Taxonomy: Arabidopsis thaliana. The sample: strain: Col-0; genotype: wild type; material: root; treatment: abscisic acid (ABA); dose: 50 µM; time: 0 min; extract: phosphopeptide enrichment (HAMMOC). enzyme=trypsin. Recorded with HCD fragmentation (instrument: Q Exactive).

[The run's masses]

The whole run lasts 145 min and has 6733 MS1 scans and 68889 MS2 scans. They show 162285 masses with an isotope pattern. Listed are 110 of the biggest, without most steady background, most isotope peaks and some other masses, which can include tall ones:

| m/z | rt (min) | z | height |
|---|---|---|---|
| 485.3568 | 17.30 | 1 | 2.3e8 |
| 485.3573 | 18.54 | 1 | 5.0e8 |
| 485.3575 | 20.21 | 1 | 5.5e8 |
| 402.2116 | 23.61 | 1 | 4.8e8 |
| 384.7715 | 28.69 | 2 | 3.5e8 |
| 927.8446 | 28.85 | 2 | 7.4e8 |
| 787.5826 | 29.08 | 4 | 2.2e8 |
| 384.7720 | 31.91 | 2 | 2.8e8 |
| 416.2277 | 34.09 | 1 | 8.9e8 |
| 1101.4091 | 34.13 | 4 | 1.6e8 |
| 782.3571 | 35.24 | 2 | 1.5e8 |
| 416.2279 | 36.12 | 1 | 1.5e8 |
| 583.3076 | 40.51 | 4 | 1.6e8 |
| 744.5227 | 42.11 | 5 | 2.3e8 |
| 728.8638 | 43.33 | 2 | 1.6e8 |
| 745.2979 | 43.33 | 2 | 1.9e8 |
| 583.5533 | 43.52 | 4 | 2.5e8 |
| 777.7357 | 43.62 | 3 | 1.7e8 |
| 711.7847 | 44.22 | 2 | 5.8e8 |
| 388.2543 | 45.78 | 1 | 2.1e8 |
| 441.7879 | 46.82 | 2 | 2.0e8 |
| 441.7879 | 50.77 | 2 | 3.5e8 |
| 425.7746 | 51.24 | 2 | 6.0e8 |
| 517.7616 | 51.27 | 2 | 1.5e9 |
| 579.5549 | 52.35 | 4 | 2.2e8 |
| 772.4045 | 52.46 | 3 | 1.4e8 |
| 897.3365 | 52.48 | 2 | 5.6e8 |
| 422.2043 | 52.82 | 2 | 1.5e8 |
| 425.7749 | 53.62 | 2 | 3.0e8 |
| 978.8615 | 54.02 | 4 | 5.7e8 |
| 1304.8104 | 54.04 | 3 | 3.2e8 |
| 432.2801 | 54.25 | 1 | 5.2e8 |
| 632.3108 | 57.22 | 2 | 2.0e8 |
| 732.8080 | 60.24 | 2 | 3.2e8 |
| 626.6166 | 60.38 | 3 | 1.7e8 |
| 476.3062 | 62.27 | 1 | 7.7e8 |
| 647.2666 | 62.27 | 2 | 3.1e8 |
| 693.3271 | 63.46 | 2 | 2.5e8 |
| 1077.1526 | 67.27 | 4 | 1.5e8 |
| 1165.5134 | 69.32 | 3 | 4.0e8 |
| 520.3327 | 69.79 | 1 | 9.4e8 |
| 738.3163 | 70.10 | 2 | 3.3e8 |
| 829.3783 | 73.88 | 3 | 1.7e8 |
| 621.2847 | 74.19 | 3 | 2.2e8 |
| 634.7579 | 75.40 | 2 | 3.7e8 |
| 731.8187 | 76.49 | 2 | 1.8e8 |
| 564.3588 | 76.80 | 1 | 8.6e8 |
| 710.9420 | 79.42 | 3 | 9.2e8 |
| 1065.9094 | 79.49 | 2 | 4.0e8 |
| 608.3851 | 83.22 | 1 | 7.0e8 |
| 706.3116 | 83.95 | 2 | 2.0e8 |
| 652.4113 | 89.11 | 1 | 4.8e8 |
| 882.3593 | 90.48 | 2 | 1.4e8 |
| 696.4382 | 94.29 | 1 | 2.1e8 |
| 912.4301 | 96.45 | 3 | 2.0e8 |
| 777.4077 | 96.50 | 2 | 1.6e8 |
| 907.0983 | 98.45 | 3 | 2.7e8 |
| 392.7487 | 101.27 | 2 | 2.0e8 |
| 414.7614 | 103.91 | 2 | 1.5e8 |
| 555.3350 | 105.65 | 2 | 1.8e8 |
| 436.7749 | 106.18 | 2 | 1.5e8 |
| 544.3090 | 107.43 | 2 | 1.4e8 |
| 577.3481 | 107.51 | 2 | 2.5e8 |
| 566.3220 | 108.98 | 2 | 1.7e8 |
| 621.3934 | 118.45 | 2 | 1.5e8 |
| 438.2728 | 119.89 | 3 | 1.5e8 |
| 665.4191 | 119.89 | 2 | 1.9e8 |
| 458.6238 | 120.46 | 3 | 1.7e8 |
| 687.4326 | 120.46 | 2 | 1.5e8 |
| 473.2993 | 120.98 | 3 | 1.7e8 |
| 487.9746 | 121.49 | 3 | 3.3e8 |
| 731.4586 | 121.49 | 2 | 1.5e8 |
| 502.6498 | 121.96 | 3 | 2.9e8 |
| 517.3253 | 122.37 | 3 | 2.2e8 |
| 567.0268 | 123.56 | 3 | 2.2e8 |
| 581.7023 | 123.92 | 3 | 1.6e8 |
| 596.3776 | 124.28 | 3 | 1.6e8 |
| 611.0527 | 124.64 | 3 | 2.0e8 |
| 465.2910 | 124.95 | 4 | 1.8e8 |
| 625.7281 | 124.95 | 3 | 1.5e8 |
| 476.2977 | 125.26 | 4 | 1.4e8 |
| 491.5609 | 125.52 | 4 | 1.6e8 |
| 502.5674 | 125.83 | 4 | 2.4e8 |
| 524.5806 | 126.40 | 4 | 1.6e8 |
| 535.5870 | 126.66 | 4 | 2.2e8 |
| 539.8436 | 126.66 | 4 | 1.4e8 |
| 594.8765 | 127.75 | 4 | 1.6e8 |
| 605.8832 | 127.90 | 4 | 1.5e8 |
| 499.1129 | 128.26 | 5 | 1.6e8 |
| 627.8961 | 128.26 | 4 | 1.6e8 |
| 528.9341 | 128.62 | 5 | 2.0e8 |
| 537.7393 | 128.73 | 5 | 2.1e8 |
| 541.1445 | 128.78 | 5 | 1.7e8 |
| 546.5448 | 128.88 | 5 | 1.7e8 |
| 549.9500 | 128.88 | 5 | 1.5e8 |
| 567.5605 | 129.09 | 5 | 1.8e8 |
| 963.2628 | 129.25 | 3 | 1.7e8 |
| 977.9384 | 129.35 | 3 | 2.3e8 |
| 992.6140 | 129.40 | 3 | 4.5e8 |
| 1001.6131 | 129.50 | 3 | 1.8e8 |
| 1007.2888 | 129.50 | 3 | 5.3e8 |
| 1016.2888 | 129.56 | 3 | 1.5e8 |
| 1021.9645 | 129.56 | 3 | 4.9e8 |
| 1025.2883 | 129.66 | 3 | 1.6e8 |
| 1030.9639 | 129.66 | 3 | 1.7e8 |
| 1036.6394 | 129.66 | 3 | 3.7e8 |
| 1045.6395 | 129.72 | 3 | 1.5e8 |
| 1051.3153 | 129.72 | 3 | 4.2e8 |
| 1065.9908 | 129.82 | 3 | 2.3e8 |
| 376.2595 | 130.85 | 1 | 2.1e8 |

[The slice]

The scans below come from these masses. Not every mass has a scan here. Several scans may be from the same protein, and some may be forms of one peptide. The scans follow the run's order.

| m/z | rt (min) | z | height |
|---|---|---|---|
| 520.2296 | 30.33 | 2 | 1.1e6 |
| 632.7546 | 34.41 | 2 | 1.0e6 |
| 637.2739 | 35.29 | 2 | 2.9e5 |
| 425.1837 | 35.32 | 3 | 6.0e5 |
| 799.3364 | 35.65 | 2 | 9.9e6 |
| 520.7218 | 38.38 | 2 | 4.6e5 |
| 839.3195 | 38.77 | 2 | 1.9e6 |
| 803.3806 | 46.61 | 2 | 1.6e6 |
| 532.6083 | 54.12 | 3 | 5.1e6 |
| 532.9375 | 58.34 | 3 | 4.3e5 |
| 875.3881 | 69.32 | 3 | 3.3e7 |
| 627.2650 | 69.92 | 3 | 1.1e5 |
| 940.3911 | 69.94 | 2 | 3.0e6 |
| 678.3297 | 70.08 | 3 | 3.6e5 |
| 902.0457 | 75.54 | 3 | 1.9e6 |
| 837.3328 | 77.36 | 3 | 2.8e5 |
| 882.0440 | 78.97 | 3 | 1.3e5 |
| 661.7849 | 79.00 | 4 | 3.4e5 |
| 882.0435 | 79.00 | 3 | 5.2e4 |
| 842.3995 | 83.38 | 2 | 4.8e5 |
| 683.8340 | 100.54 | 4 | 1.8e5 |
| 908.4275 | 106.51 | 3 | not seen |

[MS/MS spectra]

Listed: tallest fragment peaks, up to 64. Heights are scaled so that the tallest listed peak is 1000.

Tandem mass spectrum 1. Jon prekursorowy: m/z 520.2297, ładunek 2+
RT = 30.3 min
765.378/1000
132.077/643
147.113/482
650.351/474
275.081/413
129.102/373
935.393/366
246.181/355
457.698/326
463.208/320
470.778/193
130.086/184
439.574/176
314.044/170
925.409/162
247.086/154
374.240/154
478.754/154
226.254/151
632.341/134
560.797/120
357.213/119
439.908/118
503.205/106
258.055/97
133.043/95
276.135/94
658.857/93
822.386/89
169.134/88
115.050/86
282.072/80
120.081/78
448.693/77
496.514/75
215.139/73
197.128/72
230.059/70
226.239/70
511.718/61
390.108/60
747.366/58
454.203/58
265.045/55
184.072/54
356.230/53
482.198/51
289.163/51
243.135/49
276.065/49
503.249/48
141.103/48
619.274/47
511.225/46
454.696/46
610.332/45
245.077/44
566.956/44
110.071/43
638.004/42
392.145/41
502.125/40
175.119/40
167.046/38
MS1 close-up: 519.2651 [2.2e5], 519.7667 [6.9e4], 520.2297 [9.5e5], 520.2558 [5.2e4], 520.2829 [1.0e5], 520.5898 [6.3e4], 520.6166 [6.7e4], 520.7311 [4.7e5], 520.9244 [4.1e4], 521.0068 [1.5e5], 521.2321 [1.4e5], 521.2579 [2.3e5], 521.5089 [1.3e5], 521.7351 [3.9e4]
Assigned peaks: {"imm(F)": 120.08, "y1-H2O": 129.10, "y1-NH3": 130.09, "imm(C(cam))": 133.04, "y1": 147.11, "internal-DE": 245.08, "y2": 246.18, "a2": 247.09, "b2-NH3": 258.06, "b2": 275.08, "internal-C(cam)D": 276.07, "internal-FQ": 276.14, "y3-H2O": 356.23, "y3-NH3": 357.21, "y3": 374.24, "b3": 390.11, "internal-DEF": 392.15, "y7-H2O++": 454.20, "y7-NH3++": 454.70, "y7++": 463.21, "b4-NH3": 502.13, "p-H2O++": 511.23, "p-NH3++": 511.72, "y5-H2O": 632.34, "y5": 650.35, "y6-H2O": 747.37, "y6": 765.38, "y7": 925.41}
Best hit: NC(cam)DEFQVK
P(correct): 99%
From: Aconitate hydratase 1 (ACO1, Q42560)

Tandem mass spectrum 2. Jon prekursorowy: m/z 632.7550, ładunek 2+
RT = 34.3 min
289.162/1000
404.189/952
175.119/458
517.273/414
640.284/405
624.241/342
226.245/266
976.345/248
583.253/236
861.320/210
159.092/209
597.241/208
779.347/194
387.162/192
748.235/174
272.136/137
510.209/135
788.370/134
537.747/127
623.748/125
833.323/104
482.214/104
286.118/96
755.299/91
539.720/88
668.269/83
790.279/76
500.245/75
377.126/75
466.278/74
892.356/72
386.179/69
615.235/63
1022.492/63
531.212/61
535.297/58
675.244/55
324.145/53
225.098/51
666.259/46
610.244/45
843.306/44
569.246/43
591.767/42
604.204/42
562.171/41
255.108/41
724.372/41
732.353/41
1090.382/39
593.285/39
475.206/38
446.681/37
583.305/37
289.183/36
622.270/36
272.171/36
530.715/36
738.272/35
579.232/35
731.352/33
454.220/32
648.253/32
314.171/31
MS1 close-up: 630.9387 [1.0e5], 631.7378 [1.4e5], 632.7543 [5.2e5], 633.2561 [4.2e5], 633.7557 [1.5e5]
Assigned peaks: {"imm(W)": 159.09, "y1": 175.12, "internal-HS": 225.10, "y2-NH3": 272.14, "y2": 289.16, "internal-WH": 324.15, "y3-H2O": 386.18, "y3-NH3": 387.16, "y3": 404.19, "y7++": 446.68, "a4": 482.21, "y4-NH3": 500.25, "b4": 510.21, "y4": 517.27, "y8-H2O++": 530.72, "y8-NH3++": 531.21, "y8++": 539.72, "internal-WHSC(triox)": 562.17, "a5": 569.25, "b5-H2O": 579.23, "b5": 597.24, "p-H2O++": 623.75, "p-NH3++": 624.24, "y5": 668.27, "y6-NH3": 738.27, "b6": 748.24, "y6": 755.30, "a7": 833.32, "b7-H2O": 843.31, "b7": 861.32, "y7": 892.36, "b8": 976.35, "b9": 1090.38}
Best hit: ADWHSC(triox)LDNR
P(correct): 90%
From: Aconitate hydratase 1 (ACO1, Q42560)

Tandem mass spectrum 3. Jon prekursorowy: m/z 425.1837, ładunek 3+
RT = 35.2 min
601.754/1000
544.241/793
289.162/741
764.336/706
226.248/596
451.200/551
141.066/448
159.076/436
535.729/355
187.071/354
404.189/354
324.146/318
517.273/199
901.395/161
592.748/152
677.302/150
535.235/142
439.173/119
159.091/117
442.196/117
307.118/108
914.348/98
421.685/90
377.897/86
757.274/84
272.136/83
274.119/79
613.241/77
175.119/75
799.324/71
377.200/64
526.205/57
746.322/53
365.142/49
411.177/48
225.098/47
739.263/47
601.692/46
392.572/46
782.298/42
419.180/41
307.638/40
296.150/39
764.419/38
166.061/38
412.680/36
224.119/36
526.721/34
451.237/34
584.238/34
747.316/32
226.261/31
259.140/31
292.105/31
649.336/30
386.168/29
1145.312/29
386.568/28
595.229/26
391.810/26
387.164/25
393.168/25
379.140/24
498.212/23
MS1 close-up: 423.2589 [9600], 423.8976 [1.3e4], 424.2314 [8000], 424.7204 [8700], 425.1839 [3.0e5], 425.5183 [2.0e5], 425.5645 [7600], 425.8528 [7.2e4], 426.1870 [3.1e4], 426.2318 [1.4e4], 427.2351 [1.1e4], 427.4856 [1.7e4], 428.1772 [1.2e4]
Relative to scan 2, this peptide measures about 9.03 Da heavier. Recurring here: scan 2's y1, y2, y3 and y4. Moved by the same mass, divided by the ion's charge: that scan's b6 to 757.27, y5 to 677.30, y6 to 764.34, y7 to 901.40, y7++ to 451.20.
Assigned peaks: {"a2": 159.08, "imm(W)": 159.09, "y1": 175.12, "b2": 187.07, "internal-HS": 225.10, "y4++": 259.14, "y2-NH3": 272.14, "y2": 289.16, "internal-WH-CO": 296.15, "internal-WH": 324.15, "b6++": 379.14, "y3-NH3": 387.16, "internal-WHS-H2O": 393.17, "y3": 404.19, "internal-WHS": 411.18, "p-H2O+++": 419.18, "internal-DWH": 439.17, "y7-H2O++": 442.20, "y7++": 451.20, "internal-HSC(cam)L": 498.21, "y4": 517.27, "internal-DWHS": 526.21, "y8-H2O++": 535.24, "y8-NH3++": 535.73, "y8++": 544.24, "y9-H2O++": 592.75, "y9++": 601.75, "y5": 677.30, "b6-H2O": 739.26, "y6-H2O": 746.32, "y6-NH3": 747.32, "b6": 757.27, "y6": 764.34, "y7": 901.40}
Best hit: ADWHSC(cam)LDNR
P(correct): 99%
From: Aconitate hydratase 1 (ACO1, Q42560)

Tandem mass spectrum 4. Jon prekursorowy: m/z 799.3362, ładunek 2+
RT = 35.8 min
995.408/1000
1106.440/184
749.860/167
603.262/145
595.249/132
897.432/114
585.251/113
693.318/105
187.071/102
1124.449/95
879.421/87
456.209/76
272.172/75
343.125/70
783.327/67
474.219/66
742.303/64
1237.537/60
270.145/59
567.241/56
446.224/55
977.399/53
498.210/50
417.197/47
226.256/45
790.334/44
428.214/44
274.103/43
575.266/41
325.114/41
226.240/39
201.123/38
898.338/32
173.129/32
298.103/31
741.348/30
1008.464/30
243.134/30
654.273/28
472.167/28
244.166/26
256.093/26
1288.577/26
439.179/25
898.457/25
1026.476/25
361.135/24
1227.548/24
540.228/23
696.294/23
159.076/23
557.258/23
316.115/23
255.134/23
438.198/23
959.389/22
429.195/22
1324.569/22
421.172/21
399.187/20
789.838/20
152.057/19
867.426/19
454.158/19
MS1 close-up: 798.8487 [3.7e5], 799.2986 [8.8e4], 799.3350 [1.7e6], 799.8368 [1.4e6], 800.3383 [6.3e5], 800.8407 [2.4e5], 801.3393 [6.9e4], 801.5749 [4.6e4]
Assigned peaks: {"a2": 159.08, "internal-SL-CO": 173.13, "b2": 187.07, "internal-SL": 201.12, "internal-LE": 243.13, "y2": 244.17, "b3-H2O": 256.09, "b3": 274.10, "b4-H2O": 343.13, "b4": 361.14, "internal-ESSL": 417.20, "a5": 446.22, "b5-H2O": 456.21, "b5": 474.22, "y9++": 498.21, "a6": 575.27, "b6-H2O": 585.25, "y5": 595.25, "b6": 603.26, "y12-NH3++": 654.27, "y6": 696.29, "y7": 783.33, "p-H2O++": 790.33, "y9-H3PO4": 897.43, "y9-H2O": 977.40, "y9": 995.41, "y10-H3PO4": 1026.48, "y10-H2O": 1106.44, "y10": 1124.45, "y11": 1237.54, "y12": 1324.57}
Best hit: GESSLEPDSTPSS(ph)PK
P(correct): 98%
From: Lysine-specific demethylase JMJ14 (JMJ14, Q8GUI6)

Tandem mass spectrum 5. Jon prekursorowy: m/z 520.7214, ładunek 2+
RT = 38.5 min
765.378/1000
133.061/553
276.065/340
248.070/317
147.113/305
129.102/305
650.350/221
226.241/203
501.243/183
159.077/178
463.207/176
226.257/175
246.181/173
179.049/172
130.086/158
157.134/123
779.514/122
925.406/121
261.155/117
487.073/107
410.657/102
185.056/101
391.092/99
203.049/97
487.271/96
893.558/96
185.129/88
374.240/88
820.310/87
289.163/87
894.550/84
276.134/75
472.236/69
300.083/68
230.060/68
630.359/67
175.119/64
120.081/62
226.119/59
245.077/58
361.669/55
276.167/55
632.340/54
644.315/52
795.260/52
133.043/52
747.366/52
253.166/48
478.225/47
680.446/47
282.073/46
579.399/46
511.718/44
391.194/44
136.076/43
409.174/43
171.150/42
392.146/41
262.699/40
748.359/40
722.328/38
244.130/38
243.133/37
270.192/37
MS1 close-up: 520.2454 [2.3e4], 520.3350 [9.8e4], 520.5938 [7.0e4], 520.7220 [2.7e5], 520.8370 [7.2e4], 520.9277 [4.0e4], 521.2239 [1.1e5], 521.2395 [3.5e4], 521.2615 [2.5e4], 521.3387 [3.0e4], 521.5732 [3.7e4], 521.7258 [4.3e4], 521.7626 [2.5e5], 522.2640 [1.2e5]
Relative to scan 1, this peptide measures about 0.98 Da heavier. Shared peaks include that scan's y1, y2, y3, y5, y6, y7 and y7++. Moved by the same mass: scan 1's b2 to 276.07, b3 to 391.09.
Assigned peaks: {"imm(F)": 120.08, "y1-H2O": 129.10, "y1-NH3": 130.09, "imm(C(cam))": 133.04, "y1": 147.11, "internal-DE": 245.08, "y2": 246.18, "a2": 248.07, "y4++": 261.16, "b2": 276.07, "internal-FQ": 276.13, "y3": 374.24, "b3": 391.09, "internal-DEF": 392.15, "y7++": 463.21, "p-H2O++": 511.72, "y5-H2O": 632.34, "y5": 650.35, "y6-H2O": 747.37, "y6": 765.38, "b6": 795.26, "y7": 925.41}
Best hit: N(deam)C(cam)DEFQVK
P(correct): 99%
From: Aconitate hydratase 1 (ACO1, Q42560)

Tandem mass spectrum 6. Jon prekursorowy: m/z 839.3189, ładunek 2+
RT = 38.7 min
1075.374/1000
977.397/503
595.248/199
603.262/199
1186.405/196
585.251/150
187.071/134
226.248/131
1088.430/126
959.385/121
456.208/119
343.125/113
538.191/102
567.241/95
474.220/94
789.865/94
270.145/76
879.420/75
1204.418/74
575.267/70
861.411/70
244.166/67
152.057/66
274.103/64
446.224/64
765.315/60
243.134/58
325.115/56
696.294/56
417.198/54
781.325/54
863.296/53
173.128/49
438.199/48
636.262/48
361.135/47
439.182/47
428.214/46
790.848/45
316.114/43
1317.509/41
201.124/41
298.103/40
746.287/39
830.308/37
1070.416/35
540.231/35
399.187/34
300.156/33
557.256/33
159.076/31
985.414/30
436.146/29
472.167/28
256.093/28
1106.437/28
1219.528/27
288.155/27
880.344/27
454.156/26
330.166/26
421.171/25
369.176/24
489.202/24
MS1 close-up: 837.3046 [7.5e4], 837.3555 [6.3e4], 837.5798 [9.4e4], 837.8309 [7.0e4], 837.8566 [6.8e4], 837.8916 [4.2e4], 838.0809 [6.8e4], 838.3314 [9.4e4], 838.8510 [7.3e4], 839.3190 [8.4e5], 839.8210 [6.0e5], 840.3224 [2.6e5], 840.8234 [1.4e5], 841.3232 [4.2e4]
Relative to scan 4, this peptide measures about 79.97 Da heavier. The peaks in common include scan 4's b2, b3, b4, b5, b6, y2, y5 and y6. Moved by the same mass, divided by the ion's charge: scan 4's y7 to 863.30, y9 to 1075.37, y9++ to 538.19, y10 to 1204.42, y11 to 1317.51.
Assigned peaks: {"a2": 159.08, "internal-SL-CO": 173.13, "b2": 187.07, "internal-SL": 201.12, "internal-LE": 243.13, "y2": 244.17, "b3-H2O": 256.09, "internal-SSL-H2O": 270.15, "b3": 274.10, "internal-SSL": 288.16, "internal-SLE": 330.17, "b4-H2O": 343.13, "b4": 361.14, "internal-ESSL": 417.20, "a5": 446.22, "b5-H2O": 456.21, "b5": 474.22, "y9-H3PO4++": 489.20, "y9++": 538.19, "a6": 575.27, "b6-H2O": 585.25, "y5": 595.25, "b6": 603.26, "y6": 696.29, "y13++": 746.29, "y7-H3PO4": 765.32, "p-H2O++": 830.31, "y7": 863.30, "y8-H3PO4": 880.34, "y9-H3PO4": 977.40, "b10-H3PO4": 985.41, "y9": 1075.37, "y10-H3PO4": 1106.44, "y10-H2O": 1186.41, "y10": 1204.42, "y11-H3PO4": 1219.53, "y11": 1317.51}
Best hit: GESSLEPDS(ph)TPS(ph)SPK
P(correct): 60%
Close rivals: GESSLEPDS(ph)TPSS(ph)PK (confidence 20%); GESSLEPDST(ph)PS(ph)SPK (confidence 10%)
Positional isomers that this scan does not fully resolve.
From: Lysine-specific demethylase JMJ14 (JMJ14, Q8GUI6)

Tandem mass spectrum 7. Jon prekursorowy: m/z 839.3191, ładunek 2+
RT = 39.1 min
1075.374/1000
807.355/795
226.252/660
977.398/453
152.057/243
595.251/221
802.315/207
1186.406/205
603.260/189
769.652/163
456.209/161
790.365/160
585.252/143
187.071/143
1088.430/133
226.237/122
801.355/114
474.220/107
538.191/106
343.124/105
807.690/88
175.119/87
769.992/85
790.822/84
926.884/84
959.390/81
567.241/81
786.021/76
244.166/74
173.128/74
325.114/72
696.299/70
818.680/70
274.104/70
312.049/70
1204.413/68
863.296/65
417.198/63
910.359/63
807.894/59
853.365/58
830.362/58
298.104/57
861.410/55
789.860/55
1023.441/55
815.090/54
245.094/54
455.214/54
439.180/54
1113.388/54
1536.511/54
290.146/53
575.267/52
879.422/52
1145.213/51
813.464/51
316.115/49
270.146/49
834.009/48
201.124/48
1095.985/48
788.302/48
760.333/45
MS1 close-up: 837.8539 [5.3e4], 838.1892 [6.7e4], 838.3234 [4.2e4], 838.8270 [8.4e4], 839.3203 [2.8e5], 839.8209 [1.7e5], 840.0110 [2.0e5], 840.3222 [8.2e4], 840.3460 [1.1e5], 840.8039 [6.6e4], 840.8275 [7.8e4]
Against scan 4, this peptide measures about 79.97 Da heavier. Shared peaks include scan 4's b2, b3, b5, b6, y2, y5 and y6. Shifted by that mass, divided by the ion's charge: scan 4's y7 to 863.30, y9 to 1075.37, y9++ to 538.19, y10 to 1204.41.
Assigned peaks: {"b2": 187.07, "y2": 244.17, "b3": 274.10, "b4-H2O": 343.12, "internal-ESSL": 417.20, "internal-LEPD": 455.21, "b5-H2O": 456.21, "b5": 474.22, "y9++": 538.19, "a6": 575.27, "b6-H2O": 585.25, "y5": 595.25, "b6": 603.26, "y6": 696.30, "y7": 863.30, "y9-H3PO4": 977.40, "y9": 1075.37, "y10-H2O": 1186.41, "y10": 1204.41}
Best hit: GESSLEPDS(ph)TPS(ph)SPK
P(correct): 50%
Close rivals: GESSLEPDS(ph)TPSS(ph)PK (confidence 25%); GESSLEPDST(ph)PS(ph)SPK (confidence 15%); GESSLEPDST(ph)PSS(ph)PK (confidence 5%)
Positional isomers that this scan does not fully resolve.
From: Lysine-specific demethylase JMJ14 (JMJ14, Q8GUI6)

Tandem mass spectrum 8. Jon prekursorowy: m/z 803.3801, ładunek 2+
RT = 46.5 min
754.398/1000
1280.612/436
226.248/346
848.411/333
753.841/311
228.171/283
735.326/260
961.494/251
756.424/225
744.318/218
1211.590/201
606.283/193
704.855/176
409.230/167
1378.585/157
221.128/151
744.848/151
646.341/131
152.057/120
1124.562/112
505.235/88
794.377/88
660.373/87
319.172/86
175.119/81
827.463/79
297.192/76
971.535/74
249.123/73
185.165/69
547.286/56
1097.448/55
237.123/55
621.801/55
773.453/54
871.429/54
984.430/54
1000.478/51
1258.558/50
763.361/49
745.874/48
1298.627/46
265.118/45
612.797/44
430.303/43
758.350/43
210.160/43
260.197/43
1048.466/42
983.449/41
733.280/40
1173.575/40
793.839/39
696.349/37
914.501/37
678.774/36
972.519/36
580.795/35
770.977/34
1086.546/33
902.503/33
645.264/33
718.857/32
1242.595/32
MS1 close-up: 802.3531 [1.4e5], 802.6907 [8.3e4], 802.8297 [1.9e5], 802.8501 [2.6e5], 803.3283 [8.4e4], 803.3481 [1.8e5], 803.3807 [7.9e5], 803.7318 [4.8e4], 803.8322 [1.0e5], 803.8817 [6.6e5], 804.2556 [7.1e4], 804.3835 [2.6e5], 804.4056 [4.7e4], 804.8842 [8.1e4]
Assigned peaks: {"y1": 175.12, "b2-H2O": 210.16, "b2": 228.17, "b3-H3PO4": 297.19, "y3": 319.17, "y5": 505.24, "b5-H3PO4": 547.29, "y6": 606.28, "b5": 645.26, "b6-H3PO4": 660.37, "y13-H3PO4++": 704.86, "y7": 735.33, "y13++": 753.84, "b6": 758.35, "b7-H3PO4": 773.45, "p-H2O++": 794.38, "y8": 848.41, "b7": 871.43, "b8-H3PO4": 902.50, "y9": 961.49, "b8-NH3": 983.45, "b8": 1000.48, "y10": 1124.56, "y11": 1211.59, "y12-H3PO4": 1280.61, "y12": 1378.59}
Best hit: VKS(ph)SYLLETGEGSR
P(correct): 98%
From: Probable L-type lectin-domain containing receptor kinase VII.2 (LECRK72, O49445)

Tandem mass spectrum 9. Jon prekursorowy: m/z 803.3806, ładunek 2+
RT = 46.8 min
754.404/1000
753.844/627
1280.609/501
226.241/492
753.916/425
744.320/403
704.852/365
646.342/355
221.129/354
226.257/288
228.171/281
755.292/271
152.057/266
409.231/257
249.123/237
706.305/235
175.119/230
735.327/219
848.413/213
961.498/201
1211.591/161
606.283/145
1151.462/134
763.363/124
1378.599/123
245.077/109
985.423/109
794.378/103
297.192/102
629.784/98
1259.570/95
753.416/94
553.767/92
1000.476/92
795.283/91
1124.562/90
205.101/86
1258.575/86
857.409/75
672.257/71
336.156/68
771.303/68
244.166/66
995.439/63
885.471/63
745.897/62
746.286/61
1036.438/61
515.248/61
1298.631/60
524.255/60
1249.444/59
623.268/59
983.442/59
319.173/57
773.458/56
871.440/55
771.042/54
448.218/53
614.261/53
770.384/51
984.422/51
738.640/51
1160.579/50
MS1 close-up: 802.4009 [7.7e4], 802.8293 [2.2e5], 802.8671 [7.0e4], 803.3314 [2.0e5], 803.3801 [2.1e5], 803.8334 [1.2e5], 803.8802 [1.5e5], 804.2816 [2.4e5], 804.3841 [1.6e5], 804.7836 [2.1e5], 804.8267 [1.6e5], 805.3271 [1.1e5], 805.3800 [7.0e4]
The same precursor as scan 8 and at about the same time. The peaks in common include that scan's y6, y7, y8, y9, y10, y11, y12 and y13++.
Assigned peaks: {"y1": 175.12, "b2": 228.17, "b3-H3PO4": 297.19, "y3": 319.17, "y4": 448.22, "y6": 606.28, "y13-H3PO4++": 704.85, "y7": 735.33, "y13++": 753.84, "b7-H3PO4": 773.46, "p-H2O++": 794.38, "y8": 848.41, "b7": 871.44, "y9": 961.50, "b8-NH3": 983.44, "b8": 1000.48, "y10": 1124.56, "y11": 1211.59, "y12-H3PO4": 1280.61, "y12": 1378.60}
Best hit: VKS(ph)SYLLETGEGSR
P(correct): 95%
From: Probable L-type lectin-domain containing receptor kinase VII.2 (LECRK72, O49445)

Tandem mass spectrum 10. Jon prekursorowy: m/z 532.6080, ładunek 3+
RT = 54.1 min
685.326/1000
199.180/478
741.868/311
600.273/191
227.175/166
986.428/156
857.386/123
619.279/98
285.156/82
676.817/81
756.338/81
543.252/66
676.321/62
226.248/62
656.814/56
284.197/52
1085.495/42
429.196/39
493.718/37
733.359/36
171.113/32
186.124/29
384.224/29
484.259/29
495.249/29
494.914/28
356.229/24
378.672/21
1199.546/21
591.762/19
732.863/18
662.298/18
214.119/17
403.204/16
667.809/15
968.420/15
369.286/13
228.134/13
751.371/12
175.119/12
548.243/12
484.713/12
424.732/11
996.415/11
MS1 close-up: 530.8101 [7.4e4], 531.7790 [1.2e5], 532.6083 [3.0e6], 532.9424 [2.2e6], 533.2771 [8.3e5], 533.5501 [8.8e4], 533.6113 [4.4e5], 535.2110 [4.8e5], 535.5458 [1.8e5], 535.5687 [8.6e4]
Assigned peaks: {"internal-LG": 171.11, "y1": 175.12, "internal-NV-CO": 186.12, "a2": 199.18, "internal-NV": 214.12, "b2": 227.18, "internal-LN": 228.13, "b3": 284.20, "internal-GLN": 285.16, "y6++": 378.67, "internal-GLNV": 384.22, "y3": 403.20, "y7++": 429.20, "y8-H2O++": 484.71, "y8++": 493.72, "y13+++": 494.91, "y13+++ isotope": 495.25, "y9++": 543.25, "y10-NH3++": 591.76, "y10++": 600.27, "y5": 619.28, "y11++": 656.81, "y12-H2O++": 676.32, "y12-NH3++": 676.82, "y12++": 685.33, "y13-H2O++": 732.86, "y13-NH3++": 733.36, "y13++": 741.87, "y6": 756.34, "y7": 857.39, "y8-H2O": 968.42, "y8": 986.43, "y9": 1085.50, "y10": 1199.55}
Best hit: ILGLNVETHSENNR
P(correct): 99%
From: 3-phosphoshikimate 1-carboxyvinyltransferase (C24_LOCUS3885, A0A5S9WKB0)

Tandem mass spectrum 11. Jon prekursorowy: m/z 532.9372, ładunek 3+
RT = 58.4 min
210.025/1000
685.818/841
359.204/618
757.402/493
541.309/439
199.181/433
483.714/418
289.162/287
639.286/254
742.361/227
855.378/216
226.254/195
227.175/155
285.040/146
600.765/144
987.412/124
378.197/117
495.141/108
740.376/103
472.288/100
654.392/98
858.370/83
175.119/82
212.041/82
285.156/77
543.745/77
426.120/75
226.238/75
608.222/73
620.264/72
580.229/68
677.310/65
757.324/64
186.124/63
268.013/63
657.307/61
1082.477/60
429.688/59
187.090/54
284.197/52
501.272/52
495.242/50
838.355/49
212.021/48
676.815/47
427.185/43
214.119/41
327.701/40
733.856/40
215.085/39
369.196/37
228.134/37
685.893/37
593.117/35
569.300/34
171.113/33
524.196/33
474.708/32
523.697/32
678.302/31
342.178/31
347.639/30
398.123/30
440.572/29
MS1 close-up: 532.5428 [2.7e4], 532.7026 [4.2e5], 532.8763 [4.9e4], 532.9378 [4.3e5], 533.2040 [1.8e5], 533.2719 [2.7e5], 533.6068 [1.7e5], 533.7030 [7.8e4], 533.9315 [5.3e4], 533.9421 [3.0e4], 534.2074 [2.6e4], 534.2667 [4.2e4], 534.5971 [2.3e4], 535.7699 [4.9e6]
Against scan 10, the neutral mass is about 0.99 Da heavier. Recurring here: that scan's b2, b3 and y1. Moved by the same mass, divided by the ion's charge: scan 10's y5 to 620.26, y6 to 757.32, y7 to 858.37, y7++ to 429.69, y8 to 987.41.
Assigned peaks: {"y1": 175.12, "a2": 199.18, "b2": 227.18, "b3": 284.20, "internal-GLN": 285.16, "y2": 289.16, "y7++": 429.69, "y13+++": 495.24, "y9++": 543.75, "y10++": 600.77, "y5": 620.26, "y11++": 657.31, "y12-H2O++": 676.82, "y12-NH3++": 677.31, "y12++": 685.82, "y13++": 742.36, "y6": 757.32, "y7": 858.37, "y8": 987.41}
Best hit: ILGLNVETHSEN(deam)NR
P(correct): 90%
Close rivals: ILGLNVETHSENN(deam)R (confidence 5%)
Positional isomers that this scan does not fully resolve.
From: 3-phosphoshikimate 1-carboxyvinyltransferase (C24_LOCUS3885, A0A5S9WKB0)

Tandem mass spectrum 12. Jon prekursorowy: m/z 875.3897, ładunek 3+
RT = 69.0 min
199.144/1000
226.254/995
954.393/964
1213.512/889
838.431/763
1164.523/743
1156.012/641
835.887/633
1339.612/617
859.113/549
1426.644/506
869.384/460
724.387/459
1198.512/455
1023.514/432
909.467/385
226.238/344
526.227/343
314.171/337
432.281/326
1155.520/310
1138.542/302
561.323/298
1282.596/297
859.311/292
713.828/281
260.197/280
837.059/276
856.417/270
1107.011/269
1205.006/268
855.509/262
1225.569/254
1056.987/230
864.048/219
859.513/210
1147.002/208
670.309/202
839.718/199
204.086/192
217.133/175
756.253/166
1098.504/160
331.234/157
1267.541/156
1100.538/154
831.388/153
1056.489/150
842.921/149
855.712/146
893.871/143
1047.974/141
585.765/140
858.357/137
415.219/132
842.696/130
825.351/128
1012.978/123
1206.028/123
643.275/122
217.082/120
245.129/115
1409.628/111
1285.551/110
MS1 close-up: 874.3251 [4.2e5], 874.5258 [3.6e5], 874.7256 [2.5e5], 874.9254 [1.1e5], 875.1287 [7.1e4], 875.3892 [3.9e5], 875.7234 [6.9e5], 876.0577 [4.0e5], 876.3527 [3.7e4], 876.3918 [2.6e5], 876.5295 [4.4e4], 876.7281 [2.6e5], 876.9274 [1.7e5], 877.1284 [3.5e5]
Assigned peaks: {"b2": 199.14, "internal-DT": 217.08, "internal-PF-CO": 217.13, "internal-PF": 245.13, "y2": 260.20, "b3": 314.17, "y3": 331.23, "b4": 415.22, "y4": 432.28, "b9++": 526.23, "y5": 561.32, "b11++": 643.28, "y13++": 670.31, "y14++": 713.83, "y6": 724.39, "b7": 825.35, "y16++": 835.89, "y7": 838.43, "b8-H3PO4": 856.42, "b16++": 858.36, "p-H2O+++": 869.38, "b17++": 893.87, "y8": 909.47, "b8": 954.39, "y19-H3PO4++": 1012.98, "y9": 1023.51, "y20-H3PO4++": 1056.49, "y20-H3PO4++ isotope": 1056.99, "b10-H3PO4": 1100.54, "y21-H3PO4++": 1107.01, "y10": 1138.54, "y21-H2O++": 1147.00, "y22-H3PO4++": 1164.52, "b10": 1198.51, "y22-NH3++": 1205.01, "y22++": 1213.51, "y11": 1225.57, "b11-H2O": 1267.54, "y12": 1282.60, "b11": 1285.55, "y13": 1339.61, "y14-NH3": 1409.63, "y14": 1426.64}
Best hit: VVDTSS(ph)REPFSGGSDNANYETALK
P(correct): 70%
Close rivals: VVDTS(ph)SREPFSGGSDNANYETALK (confidence 25%)
Positional isomers that this scan does not fully resolve.
From: Casein kinase 1-like protein 5 (CKL5, Q9ZUP4)

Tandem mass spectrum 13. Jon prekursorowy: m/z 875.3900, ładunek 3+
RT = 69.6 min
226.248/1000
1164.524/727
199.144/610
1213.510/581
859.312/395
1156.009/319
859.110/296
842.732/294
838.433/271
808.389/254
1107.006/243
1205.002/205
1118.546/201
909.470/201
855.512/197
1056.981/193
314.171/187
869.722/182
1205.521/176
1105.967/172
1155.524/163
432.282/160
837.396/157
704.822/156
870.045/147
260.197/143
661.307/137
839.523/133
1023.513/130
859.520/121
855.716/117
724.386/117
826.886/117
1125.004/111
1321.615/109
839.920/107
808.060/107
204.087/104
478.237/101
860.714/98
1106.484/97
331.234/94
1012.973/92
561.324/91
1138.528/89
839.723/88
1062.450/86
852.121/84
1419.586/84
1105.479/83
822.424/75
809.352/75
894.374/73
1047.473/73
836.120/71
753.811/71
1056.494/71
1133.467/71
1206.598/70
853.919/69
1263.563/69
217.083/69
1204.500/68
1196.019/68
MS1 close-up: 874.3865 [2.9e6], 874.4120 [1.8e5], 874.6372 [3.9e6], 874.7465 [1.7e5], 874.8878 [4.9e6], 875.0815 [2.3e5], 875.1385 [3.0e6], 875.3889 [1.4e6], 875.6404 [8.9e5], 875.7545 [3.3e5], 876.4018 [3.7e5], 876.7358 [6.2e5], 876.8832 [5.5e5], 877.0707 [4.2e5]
Assigned peaks: {"b2": 199.14, "internal-DT": 217.08, "y2": 260.20, "b3": 314.17, "y3": 331.23, "y4": 432.28, "y5": 561.32, "y13-H3PO4++": 661.31, "y14-H3PO4++": 704.82, "y6": 724.39, "y14++": 753.81, "b16-H3PO4++": 809.35, "y16-H3PO4++": 826.89, "y7": 838.43, "p-H3PO4+++": 842.73, "p-NH3+++": 869.72, "y8": 909.47, "y19-H3PO4++": 1012.97, "y9": 1023.51, "y20-H3PO4++": 1056.49, "y20++": 1105.48, "y21-H3PO4++": 1107.01, "b10": 1118.55, "y10": 1138.53, "y21++": 1156.01, "y22-H3PO4++": 1164.52, "y22-H2O++": 1204.50, "y22-NH3++": 1205.00, "y22++": 1213.51, "y13-H3PO4": 1321.62, "y13": 1419.59}
Best hit: VVDTSSREPFSGGS(ph)DNANYETALK
P(correct): 85%
Close rivals: VVDTSSREPFS(ph)GGSDNANYETALK (confidence 10%)
Positional isomers that this scan does not fully resolve.
From: Casein kinase 1-like protein 5 (CKL5, Q9ZUP4)

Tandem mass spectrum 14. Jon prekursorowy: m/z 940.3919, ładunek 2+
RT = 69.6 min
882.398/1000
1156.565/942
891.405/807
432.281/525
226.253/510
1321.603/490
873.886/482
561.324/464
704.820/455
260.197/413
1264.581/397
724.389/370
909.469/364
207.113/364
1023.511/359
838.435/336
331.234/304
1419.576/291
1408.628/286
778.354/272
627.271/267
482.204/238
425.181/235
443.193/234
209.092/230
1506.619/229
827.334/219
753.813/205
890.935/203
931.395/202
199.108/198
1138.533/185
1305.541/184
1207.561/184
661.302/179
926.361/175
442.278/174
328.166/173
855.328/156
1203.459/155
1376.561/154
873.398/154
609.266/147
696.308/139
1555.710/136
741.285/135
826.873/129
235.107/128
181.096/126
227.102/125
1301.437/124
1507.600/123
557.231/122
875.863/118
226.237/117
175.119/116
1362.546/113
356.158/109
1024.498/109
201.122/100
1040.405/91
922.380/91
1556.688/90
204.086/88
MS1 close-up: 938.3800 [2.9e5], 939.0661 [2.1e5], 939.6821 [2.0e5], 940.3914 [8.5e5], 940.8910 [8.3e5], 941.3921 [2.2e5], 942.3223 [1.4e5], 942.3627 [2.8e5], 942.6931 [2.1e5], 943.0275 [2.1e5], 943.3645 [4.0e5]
Compared with scan 13, this peptide measures about 744.38 Da lighter. Shared peaks include scan 13's y5, y6, y7, y8, y9, y10, y13 and y14++.
Assigned peaks: {"a2": 199.11, "internal-FS-CO": 207.11, "b2-H2O": 209.09, "b2": 227.10, "internal-FS": 235.11, "y2": 260.20, "y3": 331.23, "b3-H2O": 356.16, "y4": 432.28, "b4-H2O": 443.19, "b6-H2O": 557.23, "y5": 561.32, "y13-H3PO4++": 661.30, "y14-H3PO4++": 704.82, "y6": 724.39, "y14++": 753.81, "y15-H3PO4++": 778.35, "y16-H3PO4++": 826.87, "y15++": 827.33, "y7": 838.44, "y16++": 875.86, "p-H3PO4++": 891.41, "y8": 909.47, "p-H2O++": 931.40, "y9": 1023.51, "y10": 1138.53, "y11-H3PO4": 1207.56, "y12-H3PO4": 1264.58, "b12-H2O": 1301.44, "y11": 1305.54, "y13-H3PO4": 1321.60, "y12": 1362.55, "y14-H3PO4": 1408.63, "y13": 1419.58, "y14": 1506.62, "y15-H3PO4": 1555.71}
Best hit: EPFSGGS(ph)DNANYETALK
P(correct): 99%
From: Casein kinase 1-like protein 5 (CKL5, Q9ZUP4)

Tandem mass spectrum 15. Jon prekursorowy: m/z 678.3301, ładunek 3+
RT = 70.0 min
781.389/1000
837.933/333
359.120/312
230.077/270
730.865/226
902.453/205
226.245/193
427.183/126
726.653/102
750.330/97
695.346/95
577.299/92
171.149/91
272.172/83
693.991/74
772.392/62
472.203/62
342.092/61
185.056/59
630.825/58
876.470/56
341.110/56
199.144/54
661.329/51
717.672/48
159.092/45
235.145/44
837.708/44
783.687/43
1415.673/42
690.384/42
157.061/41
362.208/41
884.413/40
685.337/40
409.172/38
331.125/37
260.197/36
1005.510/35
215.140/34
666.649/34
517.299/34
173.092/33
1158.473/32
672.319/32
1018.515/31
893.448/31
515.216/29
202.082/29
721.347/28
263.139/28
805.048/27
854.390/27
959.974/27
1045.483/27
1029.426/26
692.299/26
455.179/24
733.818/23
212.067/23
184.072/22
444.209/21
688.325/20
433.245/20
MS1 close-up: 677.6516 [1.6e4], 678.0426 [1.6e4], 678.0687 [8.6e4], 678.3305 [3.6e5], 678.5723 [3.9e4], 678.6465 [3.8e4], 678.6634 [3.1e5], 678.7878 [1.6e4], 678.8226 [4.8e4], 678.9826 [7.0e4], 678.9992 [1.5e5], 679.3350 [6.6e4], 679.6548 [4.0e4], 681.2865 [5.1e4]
Assigned peaks: {"internal-TA": 173.09, "a2": 202.08, "b2-H2O": 212.07, "internal-IT": 215.14, "b2": 230.08, "y2": 260.20, "a3": 331.13, "b3-H2O": 341.11, "b3-NH3": 342.09, "b3": 359.12, "a4": 444.21, "b4-NH3": 455.18, "b4": 472.20, "y5": 517.30, "y11++": 630.83, "p-H2O+++": 672.32, "y12++": 695.35, "y13++": 730.87, "b13-NH3++": 750.33, "y14++": 781.39, "y15++": 837.93, "y16-H2O++": 893.45, "y16++": 902.45, "y17++": 959.97, "y9": 1018.52}
Best hit: NN(deam)EITAEEITERDEGALK
P(correct): 75%
Close rivals: N(deam)NEITAEEITERDEGALK (confidence 20%)
Positional isomers that this scan does not fully resolve.
From: Nucleosome assembly protein 1;2 (NAP1;2, Q9ZUP3)

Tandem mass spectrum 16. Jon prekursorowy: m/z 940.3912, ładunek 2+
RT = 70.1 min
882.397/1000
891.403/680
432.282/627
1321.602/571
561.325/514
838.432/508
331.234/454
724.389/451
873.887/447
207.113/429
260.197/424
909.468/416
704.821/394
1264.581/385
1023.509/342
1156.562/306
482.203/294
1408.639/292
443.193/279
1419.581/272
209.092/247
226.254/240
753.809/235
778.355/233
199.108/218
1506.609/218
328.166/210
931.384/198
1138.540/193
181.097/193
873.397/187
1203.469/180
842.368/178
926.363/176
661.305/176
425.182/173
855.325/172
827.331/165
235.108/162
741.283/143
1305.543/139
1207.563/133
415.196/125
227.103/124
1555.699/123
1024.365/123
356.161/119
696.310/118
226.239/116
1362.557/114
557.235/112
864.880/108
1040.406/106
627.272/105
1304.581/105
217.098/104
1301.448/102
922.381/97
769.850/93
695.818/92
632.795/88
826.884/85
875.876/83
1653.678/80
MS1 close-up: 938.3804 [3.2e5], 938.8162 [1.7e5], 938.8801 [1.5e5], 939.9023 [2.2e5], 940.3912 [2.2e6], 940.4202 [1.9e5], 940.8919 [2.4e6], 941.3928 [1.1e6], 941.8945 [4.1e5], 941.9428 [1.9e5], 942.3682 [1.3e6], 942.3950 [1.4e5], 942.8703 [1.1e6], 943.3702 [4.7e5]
Same precursor as scan 14 and at about the same time. The peaks in common include scan 14's y9, y10, y11, y12, y13, y14, y14++ and y16++.
Assigned peaks: {"a2": 199.11, "internal-FS-CO": 207.11, "b2-H2O": 209.09, "internal-FS-H2O": 217.10, "b2": 227.10, "internal-FS": 235.11, "y2": 260.20, "y3": 331.23, "b3-H2O": 356.16, "y4": 432.28, "b4-H2O": 443.19, "b6-H2O": 557.24, "y5": 561.33, "y12-H3PO4++": 632.80, "y13-H3PO4++": 661.31, "y14-H3PO4++": 704.82, "y6": 724.39, "y14++": 753.81, "y15-H3PO4++": 778.36, "y16-H3PO4++": 826.88, "y7": 838.43, "y16++": 875.88, "p-H3PO4++": 891.40, "y8": 909.47, "p-H2O++": 931.38, "y9": 1023.51, "y10": 1138.54, "y11-H3PO4": 1207.56, "y12-H3PO4": 1264.58, "b12-H2O": 1301.45, "y11": 1305.54, "y13-H3PO4": 1321.60, "y12": 1362.56, "y14-H3PO4": 1408.64, "y13": 1419.58, "y14": 1506.61, "y15-H3PO4": 1555.70, "y15": 1653.68}
Best hit: EPFSGGS(ph)DNANYETALK
P(correct): 99%
From: Casein kinase 1-like protein 5 (CKL5, Q9ZUP4)

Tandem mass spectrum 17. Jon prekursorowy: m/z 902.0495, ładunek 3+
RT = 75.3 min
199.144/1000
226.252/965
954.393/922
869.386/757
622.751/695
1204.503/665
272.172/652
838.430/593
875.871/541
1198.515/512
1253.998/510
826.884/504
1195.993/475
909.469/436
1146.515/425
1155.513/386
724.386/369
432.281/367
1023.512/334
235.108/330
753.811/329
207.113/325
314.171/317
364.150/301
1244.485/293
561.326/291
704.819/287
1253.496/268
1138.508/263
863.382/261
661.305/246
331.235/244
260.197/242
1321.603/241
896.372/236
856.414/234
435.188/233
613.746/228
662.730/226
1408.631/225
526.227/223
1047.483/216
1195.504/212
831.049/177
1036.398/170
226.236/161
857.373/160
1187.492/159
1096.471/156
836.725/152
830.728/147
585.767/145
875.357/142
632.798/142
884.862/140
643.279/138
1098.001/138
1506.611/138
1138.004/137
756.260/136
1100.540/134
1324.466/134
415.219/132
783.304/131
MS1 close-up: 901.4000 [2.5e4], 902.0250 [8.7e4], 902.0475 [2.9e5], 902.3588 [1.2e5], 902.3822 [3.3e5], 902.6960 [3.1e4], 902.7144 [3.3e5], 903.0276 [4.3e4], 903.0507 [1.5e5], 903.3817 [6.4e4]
Relative to scan 13, the neutral mass is about 79.98 Da heavier. Recurring here: that scan's y3, y4, y5, y6, y7, y8, y9 and y14++. Shifted by that mass, divided by the ion's charge: that scan's b10 to 1198.52, y22++ to 1253.50.
Assigned peaks: {"b2": 199.14, "internal-FS-CO": 207.11, "internal-FS": 235.11, "y2": 260.20, "b3": 314.17, "y3": 331.24, "b4": 415.22, "y4": 432.28, "b9++": 526.23, "y5": 561.33, "y12-H3PO4++": 632.80, "b11++": 643.28, "y13-H3PO4++": 661.31, "y14-H3PO4++": 704.82, "y6": 724.39, "y14++": 753.81, "y16-H3PO4++": 826.88, "y7": 838.43, "b8-H3PO4": 856.41, "p-H3PO4+++": 869.39, "y16++": 875.87, "b17-H3PO4++": 884.86, "p-NH3+++": 896.37, "y8": 909.47, "b8": 954.39, "y9": 1023.51, "y20-H3PO4++": 1096.47, "b10-H3PO4": 1100.54, "b10": 1198.52, "y22-H3PO4++": 1204.50, "y22-H2O++": 1244.49, "y22++": 1253.50, "y22++ isotope": 1254.00, "y13-H3PO4": 1321.60, "y14-H3PO4": 1408.63, "y14": 1506.61}
Best hit: VVDTSS(ph)REPFSGGS(ph)DNANYETALK
P(correct): 70%
Close rivals: VVDTS(ph)SREPFSGGS(ph)DNANYETALK (confidence 30%)
Positional isomers that this scan does not fully resolve.
From: Casein kinase 1-like protein 5 (CKL5, Q9ZUP4)

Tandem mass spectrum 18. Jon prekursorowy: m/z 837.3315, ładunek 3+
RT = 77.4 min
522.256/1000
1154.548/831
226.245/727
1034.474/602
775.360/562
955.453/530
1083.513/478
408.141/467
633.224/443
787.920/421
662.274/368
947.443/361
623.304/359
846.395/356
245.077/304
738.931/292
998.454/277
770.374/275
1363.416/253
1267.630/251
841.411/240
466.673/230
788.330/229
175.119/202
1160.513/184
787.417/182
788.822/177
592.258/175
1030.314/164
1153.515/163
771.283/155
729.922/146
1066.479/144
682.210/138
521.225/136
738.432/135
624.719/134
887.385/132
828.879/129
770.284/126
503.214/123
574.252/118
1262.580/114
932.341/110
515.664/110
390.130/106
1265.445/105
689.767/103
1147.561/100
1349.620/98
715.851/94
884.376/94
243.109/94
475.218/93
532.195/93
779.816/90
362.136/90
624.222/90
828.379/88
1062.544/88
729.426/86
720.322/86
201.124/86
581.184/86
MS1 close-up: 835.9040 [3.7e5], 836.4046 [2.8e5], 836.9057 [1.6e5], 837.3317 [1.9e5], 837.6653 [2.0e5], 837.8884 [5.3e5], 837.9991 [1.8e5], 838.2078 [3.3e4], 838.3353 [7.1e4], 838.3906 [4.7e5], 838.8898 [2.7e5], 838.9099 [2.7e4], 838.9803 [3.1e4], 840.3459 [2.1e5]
Assigned peaks: {"y1": 175.12, "b8-H3PO4++": 466.67, "b8++": 515.66, "b9-H3PO4++": 532.20, "b9++": 581.18, "b11-H3PO4++": 633.22, "y5": 662.27, "b5": 682.21, "b12-H3PO4++": 689.77, "y6": 775.36, "y7-H2O": 828.38, "y7": 846.40, "b8-H3PO4": 932.34, "y8": 947.44, "b8": 1030.31, "y9": 1034.47, "y10": 1147.56, "y11": 1262.58, "b11-H3PO4": 1265.45, "y12": 1349.62, "b11": 1363.42}
Best hit: (ac)-S(ph)NDKDSM(ox)NMSDLSTALNEEDR
P(correct): 65%
Close rivals: (ac)-SNDKDS(ph)M(ox)NMSDLSTALNEEDR (confidence 35%)
Positional isomers that this scan does not fully resolve.
From: Nucleosome assembly protein 1;2 (NAP1;2, Q9ZUP3)
Probably co-isolated: EDYLAQNAFTPYDK/2 at m/z 837.89, with b2 245.08, b3 408.14, b4 521.23, y4 522.26, b5 592.26, y5 623.30, b6 720.32, y6 770.37, y7 841.41, y8 955.45, y9 1083.51, b10 1153.52, y10 1154.55, y11 1267.63

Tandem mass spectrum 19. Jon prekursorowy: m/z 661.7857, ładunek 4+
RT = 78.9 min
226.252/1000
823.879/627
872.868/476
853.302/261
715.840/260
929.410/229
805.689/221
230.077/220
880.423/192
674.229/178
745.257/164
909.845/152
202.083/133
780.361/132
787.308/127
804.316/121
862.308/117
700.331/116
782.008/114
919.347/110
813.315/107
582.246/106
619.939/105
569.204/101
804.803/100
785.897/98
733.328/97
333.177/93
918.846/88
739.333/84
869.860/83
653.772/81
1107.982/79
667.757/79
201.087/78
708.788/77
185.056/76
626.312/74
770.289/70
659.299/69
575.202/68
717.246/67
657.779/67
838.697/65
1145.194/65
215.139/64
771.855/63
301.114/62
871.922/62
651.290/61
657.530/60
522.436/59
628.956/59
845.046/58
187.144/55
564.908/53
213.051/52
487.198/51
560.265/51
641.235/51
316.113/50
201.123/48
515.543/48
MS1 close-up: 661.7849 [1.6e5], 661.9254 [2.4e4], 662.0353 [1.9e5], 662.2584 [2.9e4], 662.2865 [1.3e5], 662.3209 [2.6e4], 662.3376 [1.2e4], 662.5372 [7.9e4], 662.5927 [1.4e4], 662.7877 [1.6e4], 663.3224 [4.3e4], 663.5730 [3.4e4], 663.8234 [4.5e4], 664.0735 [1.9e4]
Assigned peaks: {"internal-AE": 201.09, "internal-LS": 201.12, "a2": 202.08, "b2-NH3": 213.05, "b2": 230.08, "b3": 301.11, "internal-DAE": 316.11, "y3": 333.18, "y10++": 560.27, "y15+++": 582.25, "y16+++": 619.94, "p-NH3++++": 657.53, "p-NH3++++ isotope": 657.78, "y12-H3PO4++": 659.30, "b6": 674.23, "y13-H3PO4++": 715.84, "b7-NH3": 770.29, "y14-H3PO4++": 780.36, "y20+++": 782.01, "b7": 787.31, "y21+++": 805.69, "y15-H3PO4++": 823.88, "y15++": 872.87, "y16-H3PO4++": 880.42, "y16++": 929.41, "y19++": 1107.98}
Best hit: NDAEEDLLSELS(ph)EGEKDKNDGEK
P(correct): 99%
From: Sucrose-phosphate synthase 4 (SPS4, F4JLK2)

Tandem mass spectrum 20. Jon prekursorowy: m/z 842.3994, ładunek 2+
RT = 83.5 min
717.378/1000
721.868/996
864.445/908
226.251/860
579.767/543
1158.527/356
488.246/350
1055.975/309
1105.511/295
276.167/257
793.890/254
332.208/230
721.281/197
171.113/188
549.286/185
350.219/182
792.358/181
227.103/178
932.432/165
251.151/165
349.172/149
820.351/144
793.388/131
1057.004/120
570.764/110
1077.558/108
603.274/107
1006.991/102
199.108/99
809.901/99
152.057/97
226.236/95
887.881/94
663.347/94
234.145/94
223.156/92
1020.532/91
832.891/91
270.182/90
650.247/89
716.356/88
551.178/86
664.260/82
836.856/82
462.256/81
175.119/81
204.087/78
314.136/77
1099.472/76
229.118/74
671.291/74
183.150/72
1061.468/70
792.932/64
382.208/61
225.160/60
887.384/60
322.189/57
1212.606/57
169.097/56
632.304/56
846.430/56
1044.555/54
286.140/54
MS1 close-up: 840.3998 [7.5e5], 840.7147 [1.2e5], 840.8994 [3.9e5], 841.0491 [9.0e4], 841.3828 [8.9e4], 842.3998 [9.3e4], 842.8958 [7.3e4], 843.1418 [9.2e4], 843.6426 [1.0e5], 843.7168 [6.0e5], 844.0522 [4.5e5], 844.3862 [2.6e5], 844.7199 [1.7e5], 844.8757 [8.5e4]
Assigned peaks: {"b2": 171.11, "y2": 234.15, "b3": 270.18, "internal-VEG": 286.14, "y3": 349.17, "y4": 462.26, "y5": 549.29, "b7": 664.26, "y7": 717.38, "b8": 721.28, "a9": 792.36, "b9": 820.35, "y8-H2O": 846.43, "y8": 864.45, "y10": 1020.53, "y11": 1077.56}
Best hit: AVVEGC(triox)GGVFPASIDSK
P(correct): 85%
From: 3-phosphoshikimate 1-carboxyvinyltransferase (C24_LOCUS3885, A0A5S9WKB0)

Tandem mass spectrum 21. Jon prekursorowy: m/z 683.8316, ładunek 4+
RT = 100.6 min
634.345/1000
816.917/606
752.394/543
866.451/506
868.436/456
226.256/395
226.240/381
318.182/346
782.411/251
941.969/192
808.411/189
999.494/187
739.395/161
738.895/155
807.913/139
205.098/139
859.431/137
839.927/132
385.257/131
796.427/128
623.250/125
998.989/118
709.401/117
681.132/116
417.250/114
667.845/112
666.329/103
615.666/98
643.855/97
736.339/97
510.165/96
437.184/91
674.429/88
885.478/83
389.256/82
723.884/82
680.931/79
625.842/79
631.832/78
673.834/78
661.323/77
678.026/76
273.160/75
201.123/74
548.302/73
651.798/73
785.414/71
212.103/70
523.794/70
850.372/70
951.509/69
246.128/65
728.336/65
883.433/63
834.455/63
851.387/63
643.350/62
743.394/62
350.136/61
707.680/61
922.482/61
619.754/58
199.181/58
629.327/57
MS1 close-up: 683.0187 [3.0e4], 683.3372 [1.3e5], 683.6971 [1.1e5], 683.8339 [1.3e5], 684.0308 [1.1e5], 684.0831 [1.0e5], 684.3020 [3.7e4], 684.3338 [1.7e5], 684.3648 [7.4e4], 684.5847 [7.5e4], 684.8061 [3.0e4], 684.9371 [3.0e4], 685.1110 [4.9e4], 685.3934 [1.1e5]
Assigned peaks: {"b3": 350.14, "internal-YC(cam)L": 437.18, "b4": 510.17, "y10++": 523.79, "b5": 623.25, "y12++": 631.83, "y19+++": 666.33, "y13-NH3++": 673.83, "y7": 709.40, "b6": 736.34, "y14++": 738.90, "y14++ isotope": 739.40, "y15++": 782.41, "y8": 796.43, "y16++": 839.93, "b7": 850.37, "y17-H2O++": 859.43, "y17++": 868.44, "y18++": 941.97, "y19++": 998.99, "y19++ isotope": 999.49}
Best hit: DAYC(cam)LLNFGDSITTDHISPAGSIHK
P(correct): 99%
From: Aconitate hydratase 1 (ACO1, Q42560)
Probably co-isolated: FGIVEGLM(ox)TTVHSITATQK/3 at m/z 683.69, with b2 205.10, b3 318.18, b4 417.25, y5 548.30, y8 885.48

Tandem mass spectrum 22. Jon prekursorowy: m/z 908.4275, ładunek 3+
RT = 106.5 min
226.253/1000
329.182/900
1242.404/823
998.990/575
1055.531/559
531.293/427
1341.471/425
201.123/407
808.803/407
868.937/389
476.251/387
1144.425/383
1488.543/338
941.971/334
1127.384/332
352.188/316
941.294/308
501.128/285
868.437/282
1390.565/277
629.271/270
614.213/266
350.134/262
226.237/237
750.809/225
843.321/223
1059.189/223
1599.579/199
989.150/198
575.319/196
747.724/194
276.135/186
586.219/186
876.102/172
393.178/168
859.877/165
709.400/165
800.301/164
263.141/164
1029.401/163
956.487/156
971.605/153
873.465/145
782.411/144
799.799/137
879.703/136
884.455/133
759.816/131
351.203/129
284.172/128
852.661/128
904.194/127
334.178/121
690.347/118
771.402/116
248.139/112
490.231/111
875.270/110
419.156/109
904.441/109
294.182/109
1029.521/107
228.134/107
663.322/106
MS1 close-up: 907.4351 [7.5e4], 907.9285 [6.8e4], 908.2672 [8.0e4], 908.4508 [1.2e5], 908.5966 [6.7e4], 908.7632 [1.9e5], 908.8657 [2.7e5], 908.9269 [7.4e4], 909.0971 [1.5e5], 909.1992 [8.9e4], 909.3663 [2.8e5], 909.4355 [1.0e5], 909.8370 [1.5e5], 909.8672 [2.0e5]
Assigned peaks: {"y2": 284.17, "b3": 350.13, "b4": 501.13, "a5": 586.22, "b5": 614.21, "y7": 709.40, "y15++": 782.41, "y17++": 868.44, "y17++ isotope": 868.94, "y18++": 941.97, "y19++": 998.99, "y20++": 1055.53}
Best hit: DAYC(triox)LLNFGDSITTDHISPAGSIHK
P(correct): 40%
From: Aconitate hydratase 1 (ACO1, Q42560), if the peptide is right

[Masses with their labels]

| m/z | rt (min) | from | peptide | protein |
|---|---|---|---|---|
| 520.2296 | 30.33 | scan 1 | NC(cam)DEFQVK | ACO1 |
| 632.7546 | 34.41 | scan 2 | ADWHSC(triox)LDNR | ACO1 |
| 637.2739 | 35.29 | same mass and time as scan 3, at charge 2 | ADWHSC(cam)LDNR | ACO1 |
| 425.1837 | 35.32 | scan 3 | ADWHSC(cam)LDNR | ACO1 |
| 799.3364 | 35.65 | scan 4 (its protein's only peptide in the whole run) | GESSLEPDSTPSS(ph)PK | JMJ14 (rests on one peptide) |
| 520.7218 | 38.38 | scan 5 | N(deam)C(cam)DEFQVK | ACO1 |
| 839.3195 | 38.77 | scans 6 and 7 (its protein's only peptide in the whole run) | GESSLEPDS(ph)TPS(ph)SPK (site uncertain) | JMJ14 (rests on one peptide) |
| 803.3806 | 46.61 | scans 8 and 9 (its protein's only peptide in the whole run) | VKS(ph)SYLLETGEGSR | LECRK72 (rests on one peptide) |
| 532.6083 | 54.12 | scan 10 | ILGLNVETHSENNR | 3-phosphoshikimate 1-carboxyvinyltransferase (A0A5S9WKB0) |
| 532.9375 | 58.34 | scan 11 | ILGLNVETHSEN(deam)NR (site uncertain) | 3-phosphoshikimate 1-carboxyvinyltransferase (A0A5S9WKB0) |
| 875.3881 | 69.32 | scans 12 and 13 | VVDTSSREPFSGGS(ph)DNANYETALK (site uncertain) | CKL5 |
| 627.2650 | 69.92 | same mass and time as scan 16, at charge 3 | EPFSGGS(ph)DNANYETALK | CKL5 |
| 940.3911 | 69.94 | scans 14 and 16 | EPFSGGS(ph)DNANYETALK | CKL5 |
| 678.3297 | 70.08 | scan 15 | NN(deam)EITAEEITERDEGALK (site uncertain) | NAP1;2 |
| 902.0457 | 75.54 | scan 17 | VVDTSS(ph)REPFSGGS(ph)DNANYETALK (site uncertain) | CKL5 |
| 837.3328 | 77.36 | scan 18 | (ac)-S(ph)NDKDSM(ox)NMSDLSTALNEEDR (site uncertain) | NAP1;2 |
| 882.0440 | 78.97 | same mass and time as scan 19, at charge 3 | NDAEEDLLSELS(ph)EGEKDKNDGEK | SPS4 |
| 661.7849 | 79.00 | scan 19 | NDAEEDLLSELS(ph)EGEKDKNDGEK | SPS4 |
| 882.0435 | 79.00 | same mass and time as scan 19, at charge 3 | NDAEEDLLSELS(ph)EGEKDKNDGEK | SPS4 |
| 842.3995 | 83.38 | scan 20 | AVVEGC(triox)GGVFPASIDSK | 3-phosphoshikimate 1-carboxyvinyltransferase (A0A5S9WKB0) |
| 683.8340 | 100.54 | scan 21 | DAYC(cam)LLNFGDSITTDHISPAGSIHK | ACO1 |
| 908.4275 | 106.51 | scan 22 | DAYC(triox)LLNFGDSITTDHISPAGSIHK (only a guess) | ACO1, if the peptide is right |

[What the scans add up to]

- Scans 1, 2, 3, 5 and 21: 3 peptides of Aconitate hydratase 1 (ACO1, Q42560). These scans cover residues 53-60, 391-400 and 668-692 of its 898 residues. Scan 22 may belong here too.
- Scans 10, 11 and 20: 2 peptides of 3-phosphoshikimate 1-carboxyvinyltransferase (C24_LOCUS3885, A0A5S9WKB0). These scans cover residues 137-167 of its 521 residues.
- Scans 12, 13, 14, 16 and 17: 2 peptides of Casein kinase 1-like protein 5 (CKL5, Q9ZUP4). These scans cover residues 377-400 of its 433 residues.
- Scans 15 and 18: 2 peptides of Nucleosome assembly protein 1;2 (NAP1;2, Q9ZUP3). These scans cover residues 2-22 and 136-153 of its 379 residues.